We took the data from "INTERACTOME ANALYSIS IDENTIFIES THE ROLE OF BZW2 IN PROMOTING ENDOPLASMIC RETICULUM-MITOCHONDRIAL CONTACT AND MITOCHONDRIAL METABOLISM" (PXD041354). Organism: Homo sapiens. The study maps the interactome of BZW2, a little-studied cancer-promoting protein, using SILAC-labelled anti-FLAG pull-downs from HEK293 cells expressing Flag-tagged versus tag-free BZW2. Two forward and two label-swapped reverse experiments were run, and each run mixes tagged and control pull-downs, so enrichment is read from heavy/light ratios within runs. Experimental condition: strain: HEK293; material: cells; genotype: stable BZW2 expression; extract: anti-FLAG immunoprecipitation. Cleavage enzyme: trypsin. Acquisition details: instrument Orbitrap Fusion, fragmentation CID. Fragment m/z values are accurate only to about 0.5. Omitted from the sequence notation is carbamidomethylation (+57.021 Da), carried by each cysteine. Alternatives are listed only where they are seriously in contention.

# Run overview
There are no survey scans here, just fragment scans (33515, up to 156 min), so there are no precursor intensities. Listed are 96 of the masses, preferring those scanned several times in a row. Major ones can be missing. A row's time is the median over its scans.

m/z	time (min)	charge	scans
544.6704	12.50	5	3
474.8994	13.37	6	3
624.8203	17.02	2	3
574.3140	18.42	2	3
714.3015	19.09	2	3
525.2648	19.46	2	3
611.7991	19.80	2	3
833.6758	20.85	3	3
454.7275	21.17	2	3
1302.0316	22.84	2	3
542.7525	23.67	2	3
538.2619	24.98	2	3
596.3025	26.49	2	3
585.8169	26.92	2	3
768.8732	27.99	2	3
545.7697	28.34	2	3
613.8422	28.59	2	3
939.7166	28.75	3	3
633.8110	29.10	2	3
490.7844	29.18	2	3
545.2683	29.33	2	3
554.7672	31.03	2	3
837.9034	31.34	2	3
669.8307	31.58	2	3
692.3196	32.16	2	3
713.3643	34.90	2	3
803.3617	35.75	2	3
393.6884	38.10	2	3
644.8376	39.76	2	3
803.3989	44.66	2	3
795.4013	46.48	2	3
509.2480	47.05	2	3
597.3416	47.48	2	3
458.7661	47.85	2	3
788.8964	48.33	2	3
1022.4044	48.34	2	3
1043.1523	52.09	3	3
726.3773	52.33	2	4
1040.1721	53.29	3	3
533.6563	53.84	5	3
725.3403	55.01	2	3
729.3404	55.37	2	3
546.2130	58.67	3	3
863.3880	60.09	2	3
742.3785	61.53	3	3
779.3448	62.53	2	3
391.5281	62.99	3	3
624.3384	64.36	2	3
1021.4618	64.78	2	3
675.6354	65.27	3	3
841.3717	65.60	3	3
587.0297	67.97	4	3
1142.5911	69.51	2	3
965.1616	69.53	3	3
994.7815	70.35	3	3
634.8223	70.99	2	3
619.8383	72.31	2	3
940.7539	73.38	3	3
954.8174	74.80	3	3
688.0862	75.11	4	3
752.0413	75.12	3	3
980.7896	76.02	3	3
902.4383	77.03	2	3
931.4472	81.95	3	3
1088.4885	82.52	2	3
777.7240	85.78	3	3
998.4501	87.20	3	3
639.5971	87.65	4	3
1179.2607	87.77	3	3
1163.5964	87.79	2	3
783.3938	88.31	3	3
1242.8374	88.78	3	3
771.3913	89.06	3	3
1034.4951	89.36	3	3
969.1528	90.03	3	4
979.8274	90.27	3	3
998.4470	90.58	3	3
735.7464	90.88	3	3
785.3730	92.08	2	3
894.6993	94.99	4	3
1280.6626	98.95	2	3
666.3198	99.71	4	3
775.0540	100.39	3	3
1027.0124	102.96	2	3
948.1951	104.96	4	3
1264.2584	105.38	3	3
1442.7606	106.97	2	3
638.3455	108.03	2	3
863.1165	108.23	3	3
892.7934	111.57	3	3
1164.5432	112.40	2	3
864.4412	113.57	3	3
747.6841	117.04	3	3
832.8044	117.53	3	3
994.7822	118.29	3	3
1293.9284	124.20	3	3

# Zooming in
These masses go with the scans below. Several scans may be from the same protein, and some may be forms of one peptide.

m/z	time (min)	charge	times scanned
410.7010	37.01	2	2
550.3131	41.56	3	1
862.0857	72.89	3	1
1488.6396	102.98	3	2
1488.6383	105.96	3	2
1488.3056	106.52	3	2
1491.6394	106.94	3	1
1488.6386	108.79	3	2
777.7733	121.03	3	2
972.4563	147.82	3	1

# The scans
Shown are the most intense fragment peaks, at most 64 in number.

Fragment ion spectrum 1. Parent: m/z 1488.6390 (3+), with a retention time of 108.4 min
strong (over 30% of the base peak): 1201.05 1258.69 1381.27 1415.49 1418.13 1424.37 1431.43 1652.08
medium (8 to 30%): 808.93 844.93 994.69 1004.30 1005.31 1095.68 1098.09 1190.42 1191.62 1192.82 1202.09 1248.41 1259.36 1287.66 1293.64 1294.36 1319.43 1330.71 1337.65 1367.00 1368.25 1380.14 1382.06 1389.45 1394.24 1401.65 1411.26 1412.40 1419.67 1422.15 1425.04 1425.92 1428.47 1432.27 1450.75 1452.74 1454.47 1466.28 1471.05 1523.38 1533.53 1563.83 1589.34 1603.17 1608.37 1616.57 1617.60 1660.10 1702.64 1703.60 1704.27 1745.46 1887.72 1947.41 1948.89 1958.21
Fragment annotation: 1004.30 [y8], 1190.42 [y9 +W], 1319.43 [y10 +E], 1616.57 [y13 +PAE], 1201.05 [y20 2+], 1258.69 [y21 2+ +D], 1337.65 [y23 2+ +SA], 1381.27 [y24 2+ +S], 1466.28 [y26 2+ +GL], 1523.38 [y27 2+ +N], 1608.37 [y29 2+ +GL], 1652.08 [y30 2+ +S], 1248.41 [b10], 1418.13 [b12 +GL], 1589.34 [b14 +NG], 1702.64 [b15 +L], 1424.37 [b26 2+], 1958.21 [b35 2+], 1431.43 [y11-NH3], 1415.49 [b26-H2O 2+ or b26-NH3 2+], 1432.27 [y11-NH3 iso1], 1617.60 [y13 iso1], 1703.60 [b15 iso1]
Possible identities: {"NQPYIDDEWSGLNGLSSADPNSDWNAPAEEWGNWVDEER as its M+1 isotope": 0.50, "NQPYIDDEWSGLN[+0.9840]GLSSADPNSDWNAPAEEWGNWVDEER": 0.30, "N[+0.9840]QPYIDDEWSGLNGLSSADPNSDWNAPAEEWGNWVDEER": 0.05}

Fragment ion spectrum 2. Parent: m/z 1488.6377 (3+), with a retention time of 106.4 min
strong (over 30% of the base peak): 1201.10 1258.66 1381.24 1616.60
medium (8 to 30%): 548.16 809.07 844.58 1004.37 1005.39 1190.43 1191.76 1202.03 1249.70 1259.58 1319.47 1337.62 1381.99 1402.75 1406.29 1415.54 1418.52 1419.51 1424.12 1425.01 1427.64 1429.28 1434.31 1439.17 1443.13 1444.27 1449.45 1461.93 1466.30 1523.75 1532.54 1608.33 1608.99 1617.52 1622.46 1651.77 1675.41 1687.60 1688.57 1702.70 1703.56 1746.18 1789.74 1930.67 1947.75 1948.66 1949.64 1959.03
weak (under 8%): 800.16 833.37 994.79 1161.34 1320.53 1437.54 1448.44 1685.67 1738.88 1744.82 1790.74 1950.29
Fragment annotation: 548.16 [y4], 833.37 [y6 +WV], 1004.37 [y8 +GN], 1190.43 [y9 +W], 1319.47 [y10 +E], 1448.44 [y11 +E], 1616.60 [y13 +PA], 809.07 [y13 2+], 1687.60 [y14 +A], 844.58 [y14 2+], 994.79 [y16 2+ +WN], 1201.10 [y20 2+], 1258.66 [y21 2+ +D], 1337.62 [y23 2+ +SA], 1381.24 [y24 2+ +S], 1437.54 [y25 2+ +L], 1466.30 [y26 2+ +G], 1608.33 [y29 2+ +GLN], 1651.77 [y30 2+ +S], 1744.82 [y31 2+ +W], 1161.34 [b9], 1418.52 [b12 +SGL], 1532.54 [b13 +N], 1702.70 [b15 +GL], 1789.74 [b16 +S], 1947.75 [b18 +SA], 1424.12 [b26 2+], 1685.67 [b15-NH3], 1930.67 [b18-NH3], 1005.39 [y8 iso1], 1320.53 [y10 iso1], 1419.51 [b12 iso1], 1617.52 [y13 iso1], 1688.57 [y14 iso1], 1703.56 [b15 iso1], 1790.74 [b16 iso1], 1948.66 [b18 iso1]
Possible identities: {"NQPYIDDEWSGLNGLSSADPNSDWNAPAEEWGNWVDEER as its M+1 isotope": 0.85}

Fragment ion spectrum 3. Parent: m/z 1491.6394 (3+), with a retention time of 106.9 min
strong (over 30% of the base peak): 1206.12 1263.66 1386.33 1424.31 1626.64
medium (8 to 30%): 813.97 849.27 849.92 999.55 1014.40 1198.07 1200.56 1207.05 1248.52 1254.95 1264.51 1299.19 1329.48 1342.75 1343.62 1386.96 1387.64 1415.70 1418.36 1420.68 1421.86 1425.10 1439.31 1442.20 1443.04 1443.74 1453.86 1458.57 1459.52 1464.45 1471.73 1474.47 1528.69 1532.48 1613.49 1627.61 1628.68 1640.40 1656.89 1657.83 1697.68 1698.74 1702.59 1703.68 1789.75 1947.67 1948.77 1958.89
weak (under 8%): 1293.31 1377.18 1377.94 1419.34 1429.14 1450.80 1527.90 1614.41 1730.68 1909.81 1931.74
Fragment annotation: 1014.40 [y8], 1200.56 [y9 +W], 1329.48 [y10 +E], 1458.57 [y11 +E], 1626.64 [y13 +PA], 813.97 [y13 2+], 1697.68 [y14 +A], 849.27 [y14 2+], 999.55 [y16 2+ +WN], 1206.12 [y20 2+], 1263.66 [y21 2+ +D], 1299.19 [y22 2+ +A], 1342.75 [y23 2+ +S], 1386.33 [y24 2+ +S], 1527.90 [y27 2+ +NGL], 1613.49 [y29 2+ +GL], 1656.89 [y30 2+ +S], 1248.52 [b10], 1532.48 [b13 +GLN], 1702.59 [b15 +GL], 1789.75 [b16 +S], 1947.67 [b18 +SA], 1424.31 [b26 2+], 1730.68 [b31 2+], 1377.18 [y24-H2O 2+], 1459.52 [y11 iso1], 1627.61 [y13 iso1], 1698.74 [y14 iso1], 1703.68 [b15 iso1], 1948.77 [b18 iso1]
Possible identities: {"NQPYIDDEWSGLNGLSSADPNSDWNAPAEEWGNWVDEER[+10.0083]": 0.90}

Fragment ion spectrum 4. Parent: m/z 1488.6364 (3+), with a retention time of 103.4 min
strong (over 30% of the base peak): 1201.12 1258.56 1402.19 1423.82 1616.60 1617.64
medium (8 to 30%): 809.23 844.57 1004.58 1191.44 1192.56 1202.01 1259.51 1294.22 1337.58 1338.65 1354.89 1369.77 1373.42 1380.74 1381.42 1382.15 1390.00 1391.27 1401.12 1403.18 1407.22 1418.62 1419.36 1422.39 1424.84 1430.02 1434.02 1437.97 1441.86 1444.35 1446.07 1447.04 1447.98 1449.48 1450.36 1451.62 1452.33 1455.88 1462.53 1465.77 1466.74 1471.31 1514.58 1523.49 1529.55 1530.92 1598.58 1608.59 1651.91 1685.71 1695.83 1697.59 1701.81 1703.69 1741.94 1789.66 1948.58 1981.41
Relative to scan 3, the neutral mass is about 9.01 Da lighter. Shifted by that mass, divided by the ion's charge: scan 3's y14 2+ to 844.57, y20 2+ to 1201.12, y22 2+ to 1294.22, y24 2+ to 1381.42, y27 2+ to 1523.49.
Fragment annotation: 1004.58 [y8], 1616.60 [y13], 844.57 [y14 2+ +A], 1201.12 [y20 2+], 1258.56 [y21 2+ +D], 1294.22 [y22 2+ +A], 1337.58 [y23 2+ +S], 1381.42 [y24 2+ +S], 1437.97 [y25 2+ +L], 1523.49 [y27 2+ +N[+0.9840]G], 1608.59 [y29 2+ +GL], 1981.41 [y35 2+], 1418.62 [b12], 1703.69 [b15 +N[+0.9840]GL], 1598.58 [y13-H2O], 1685.71 [b15-H2O], 1617.64 [y13 iso1]
Possible identities: {"NQPYIDDEWSGLN[+0.9840]GLSSADPNSDWNAPAEEWGNWVDEER": 0.75}

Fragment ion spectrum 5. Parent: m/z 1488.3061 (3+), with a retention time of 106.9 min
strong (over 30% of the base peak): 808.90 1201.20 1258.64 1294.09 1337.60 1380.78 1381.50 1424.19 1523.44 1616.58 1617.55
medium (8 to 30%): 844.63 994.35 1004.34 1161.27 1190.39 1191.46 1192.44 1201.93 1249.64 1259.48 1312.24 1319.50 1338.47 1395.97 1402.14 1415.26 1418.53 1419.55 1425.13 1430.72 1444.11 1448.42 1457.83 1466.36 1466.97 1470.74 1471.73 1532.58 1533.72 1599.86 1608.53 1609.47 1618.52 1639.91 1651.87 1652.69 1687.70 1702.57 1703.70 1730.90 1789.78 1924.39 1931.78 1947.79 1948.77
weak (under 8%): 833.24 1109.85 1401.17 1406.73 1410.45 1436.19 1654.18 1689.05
Relative to scan 3, this peptide measures about 10.00 Da lighter. The peaks in common include that scan's b13, b15, b16, b18 and b26 2+. Moved by the same mass: that scan's y8 to 1004.34, y9 to 1190.39, y10 to 1319.50, y11 to 1448.42, y13 to 1616.58.
Fragment annotation: 833.24 [y6], 1004.34 [y8 +GN], 1190.39 [y9 +W], 1319.50 [y10 +E], 1448.42 [y11 +E], 1616.58 [y13 +PA], 808.90 [y13 2+], 1687.70 [y14 +A], 994.35 [y16 2+ +WN], 1201.20 [y20 2+], 1258.64 [y21 2+ +D], 1294.09 [y22 2+ +A], 1337.60 [y23 2+ +S], 1381.50 [y24 2+ +S], 1466.36 [y26 2+ +GL], 1523.44 [y27 2+ +N], 1608.53 [y29 2+ +GL], 1651.87 [y30 2+ +S], 1924.39 [y34 2+], 1161.27 [b9], 1418.53 [b12 +SGL], 1532.58 [b13 +N], 1702.57 [b15 +GL], 1789.78 [b16 +S], 1947.79 [b18 +SA], 1424.19 [b26 2+], 1419.55 [b12 iso1], 1533.72 [b13 iso1], 1617.55 [y13 iso1], 1703.70 [b15 iso1], 1948.77 [b18 iso1]
Possible identities: {"NQPYIDDEWSGLNGLSSADPNSDWNAPAEEWGNWVDEER": 0.90}

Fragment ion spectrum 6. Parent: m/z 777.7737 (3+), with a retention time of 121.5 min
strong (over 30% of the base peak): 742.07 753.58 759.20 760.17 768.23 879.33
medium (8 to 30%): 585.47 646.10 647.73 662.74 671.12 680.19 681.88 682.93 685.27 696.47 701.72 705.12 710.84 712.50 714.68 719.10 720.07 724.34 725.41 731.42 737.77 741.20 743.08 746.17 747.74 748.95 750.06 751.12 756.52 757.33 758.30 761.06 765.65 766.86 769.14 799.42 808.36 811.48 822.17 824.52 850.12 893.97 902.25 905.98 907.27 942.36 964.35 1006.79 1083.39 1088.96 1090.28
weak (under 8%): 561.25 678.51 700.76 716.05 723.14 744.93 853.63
Fragment annotation: 680.19 [y6], 808.36 [y8 +GA], 907.27 [y9 +V], 682.93 [y14 2+], 741.20 [b7], 1088.96 [b22 2+], 723.14 [b7-H2O], 753.58 [b15-H2O 2+]
Possible identities: {"IDNSVLVLIVGLSTVGAGAYAYK[+8.0142]": 0.50}

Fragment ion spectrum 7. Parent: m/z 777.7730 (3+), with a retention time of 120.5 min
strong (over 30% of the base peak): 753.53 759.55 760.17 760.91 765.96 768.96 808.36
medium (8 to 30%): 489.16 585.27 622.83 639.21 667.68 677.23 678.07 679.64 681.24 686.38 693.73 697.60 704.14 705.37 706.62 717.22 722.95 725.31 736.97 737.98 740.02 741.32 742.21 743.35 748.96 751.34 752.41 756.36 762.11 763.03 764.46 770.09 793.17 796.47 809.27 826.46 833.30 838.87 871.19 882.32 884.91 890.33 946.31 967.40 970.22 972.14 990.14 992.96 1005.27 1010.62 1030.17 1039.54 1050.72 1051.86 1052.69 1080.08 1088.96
Fragment annotation: 751.34 [y7], 808.36 [y8 +G], 741.32 [b7], 967.40 [b9 +LI], 972.14 [b20 2+], 753.53 [b15-H2O 2+], 826.46 [b17 2+ or a8], 752.41 [y7 iso1], 809.27 [y8 iso1]
Possible identities: {"IDNSVLVLIVGLSTVGAGAYAYK[+8.0142]": 0.45}

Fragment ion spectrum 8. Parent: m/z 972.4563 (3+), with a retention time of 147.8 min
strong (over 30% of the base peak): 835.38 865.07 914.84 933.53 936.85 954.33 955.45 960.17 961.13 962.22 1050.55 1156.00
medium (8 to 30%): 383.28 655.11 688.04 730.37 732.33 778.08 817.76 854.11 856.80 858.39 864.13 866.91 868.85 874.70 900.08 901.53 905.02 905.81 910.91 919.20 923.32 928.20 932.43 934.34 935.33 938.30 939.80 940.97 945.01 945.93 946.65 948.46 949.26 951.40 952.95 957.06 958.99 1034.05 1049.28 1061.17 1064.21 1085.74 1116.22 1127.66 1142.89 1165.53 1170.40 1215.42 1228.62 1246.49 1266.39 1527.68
Fragment annotation: 1165.53 [y9], 1266.39 [y10 +T], 835.38 [y14 2+], 933.53 [y16 2+ +PV], 1127.66 [y20 2+], 1156.00 [y21 2+ +G], 1050.55 [b11], 1246.49 [b13 +PV], 1215.42 [b23 2+], 1228.62 [b13-H2O], 866.91 [b18-H2O 2+]
Possible identities: {"SIFSGIGSTAEPVSQSTTSDYQWDVSR[+10.0083]": 0.60}

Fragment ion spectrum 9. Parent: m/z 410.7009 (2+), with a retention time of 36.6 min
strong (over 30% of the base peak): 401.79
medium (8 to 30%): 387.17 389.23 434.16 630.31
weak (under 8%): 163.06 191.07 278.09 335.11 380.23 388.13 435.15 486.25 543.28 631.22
Fragment annotation: 387.17 [y3 +PDR], 486.25 [y4 +V], 543.28 [y5 +G], 630.31 [y6 +S], 191.07 [b1 +[+43.0058]-F], 278.09 [b2 +S], 335.11 [b3 +G], 434.16 [b4 +V], 163.06 [a1], 401.79 [precursor-H2O 2+], 388.13 [y3 iso1], 435.15 [b4 iso1], 631.22 [y6 iso1]
Possible identities: {"[+43.0058]-FSGVPDR": 0.90}

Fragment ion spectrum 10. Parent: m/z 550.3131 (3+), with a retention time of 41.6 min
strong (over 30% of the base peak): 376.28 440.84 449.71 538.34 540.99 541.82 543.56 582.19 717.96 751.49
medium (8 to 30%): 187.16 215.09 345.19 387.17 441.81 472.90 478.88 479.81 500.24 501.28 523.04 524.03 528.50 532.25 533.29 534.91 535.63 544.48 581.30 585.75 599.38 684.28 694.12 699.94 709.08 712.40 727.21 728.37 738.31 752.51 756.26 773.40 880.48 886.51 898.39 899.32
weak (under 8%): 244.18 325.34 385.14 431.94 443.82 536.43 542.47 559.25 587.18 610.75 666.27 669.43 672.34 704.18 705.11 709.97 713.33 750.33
Fragment annotation: 751.49 [y7], 880.48 [y8 +E], 440.84 [y8 2+], 534.91 [y10 2+ +ST], 585.75 [y11 2+ +T], 669.43 [y13 2+ +PA], 717.96 [y14 2+ +P], 215.09 [b2 +TL], 581.30 [b6], 385.14 [b8 2+ +ST], 898.39 [b9 +E], 449.71 [b9 2+], 541.82 [b11 2+ +PS], 582.19 [b12-H2O 2+], 187.16 [a2], 376.28 [b8-H2O 2+ or y7 2+], 752.51 [y7 iso1], 899.32 [b9 iso1]
Possible identities: {"TLPPATSTEPSVILSK[+8.0142]": 0.85}

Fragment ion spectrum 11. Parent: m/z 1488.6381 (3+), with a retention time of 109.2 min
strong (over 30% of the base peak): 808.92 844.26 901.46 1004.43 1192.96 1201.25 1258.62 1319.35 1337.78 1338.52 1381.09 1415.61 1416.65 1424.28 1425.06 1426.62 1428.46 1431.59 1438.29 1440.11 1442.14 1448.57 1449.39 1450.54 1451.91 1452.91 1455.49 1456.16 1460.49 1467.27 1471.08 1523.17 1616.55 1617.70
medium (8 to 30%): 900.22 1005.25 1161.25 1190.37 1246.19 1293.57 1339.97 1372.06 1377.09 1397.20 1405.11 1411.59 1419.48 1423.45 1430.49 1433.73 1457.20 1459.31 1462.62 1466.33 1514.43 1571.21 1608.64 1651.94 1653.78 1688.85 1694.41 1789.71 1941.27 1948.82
Fragment annotation: 1004.43 [y8], 1190.37 [y9 +W], 1319.35 [y10 +E], 1448.57 [y11 +E], 1616.55 [y13 +PA], 808.92 [y13 2+], 901.46 [y15 2+ +NA], 1201.25 [y20 2+], 1258.62 [y21 2+ +D], 1337.78 [y23 2+ +SA], 1381.09 [y24 2+ +S], 1466.33 [y26 2+ +GL], 1523.17 [y27 2+ +N], 1608.64 [y29 2+ +GL], 1651.94 [y30 2+ +S], 1161.25 [b9], 1789.71 [b16], 1424.28 [b26 2+], 1372.06 [y24-H2O 2+], 1005.25 [y8 iso1], 1617.70 [y13 iso1]
Possible identities: {"NQPYIDDEWSGLNGLSSADPNSDWNAPAEEWGNWVDEER as its M+1 isotope": 0.65, "NQPYIDDEWSGLN[+0.9840]GLSSADPNSDWNAPAEEWGNWVDEER": 0.15, "N[+0.9840]QPYIDDEWSGLNGLSSADPNSDWNAPAEEWGNWVDEER": 0.05}

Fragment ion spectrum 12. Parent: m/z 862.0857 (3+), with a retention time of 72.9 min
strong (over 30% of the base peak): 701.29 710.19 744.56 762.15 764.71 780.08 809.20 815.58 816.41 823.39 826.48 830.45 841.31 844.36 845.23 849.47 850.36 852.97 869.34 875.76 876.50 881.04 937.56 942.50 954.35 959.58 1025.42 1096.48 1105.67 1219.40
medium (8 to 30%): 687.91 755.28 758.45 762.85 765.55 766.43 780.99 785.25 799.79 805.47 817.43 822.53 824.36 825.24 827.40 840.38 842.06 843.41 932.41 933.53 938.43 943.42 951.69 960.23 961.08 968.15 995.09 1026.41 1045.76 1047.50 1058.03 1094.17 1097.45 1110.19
Fragment annotation: 710.19 [y6], 823.39 [y7 +I], 954.35 [y8 +M], 1025.42 [y9 +A], 1096.48 [y10 +A], 826.48 [y15 2+], 932.41 [b10], 687.91 [b14 2+], 744.56 [b15 2+ +I], 780.08 [b16 2+ +A], 815.58 [b17 2+ +A], 881.04 [b18 2+ +M], 937.56 [b19 2+ +I], 995.09 [b20 2+ +D], 1045.76 [b21 2+ +T], 1110.19 [b22 2+ +E], 824.36 [y7 iso1], 1026.41 [y9 iso1], 1097.45 [y10 iso1]
Possible identities: {"ALEAAHGPGQANQEIAAMIDTEFAK as its M+1 isotope": 0.85}

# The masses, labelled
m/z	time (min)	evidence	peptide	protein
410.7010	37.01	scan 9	[+43.0058]-FSGVPDR	-
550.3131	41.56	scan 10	TLPPATSTEPSVILSK[+8.0142]	MTDH
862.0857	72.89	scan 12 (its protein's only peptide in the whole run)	ALEAAHGPGQANQEIAAMIDTEFAK as its M+1 isotope	TAB1 (rests on one peptide)
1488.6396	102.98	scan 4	NQPYIDDEWSGLN[+0.9840]GLSSADPNSDWNAPAEEWGNWVDEER (uncertain)	MTDH, if the peptide is right
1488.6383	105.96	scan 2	NQPYIDDEWSGLNGLSSADPNSDWNAPAEEWGNWVDEER as its M+1 isotope	MTDH
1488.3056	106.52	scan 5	NQPYIDDEWSGLNGLSSADPNSDWNAPAEEWGNWVDEER	MTDH
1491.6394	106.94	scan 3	NQPYIDDEWSGLNGLSSADPNSDWNAPAEEWGNWVDEER[+10.0083]	MTDH
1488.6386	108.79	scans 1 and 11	NQPYIDDEWSGLNGLSSADPNSDWNAPAEEWGNWVDEER as its M+1 isotope (modification uncertain)	MTDH
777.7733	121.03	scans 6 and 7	IDNSVLVLIVGLSTVGAGAYAYK[+8.0142] (uncertain)	AIFM1, if the peptide is right
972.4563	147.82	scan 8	SIFSGIGSTAEPVSQSTTSDYQWDVSR[+10.0083] (uncertain)	MTDH, if the peptide is right

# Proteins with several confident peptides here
- Scans 1, 2, 3, 5, 10 and 11: 2 peptides of Protein LYRIC (MTDH, Q86UE4). These scans cover residues 371-409 and 511-526 of its 582 residues. Scans 4 and 8 may belong here too.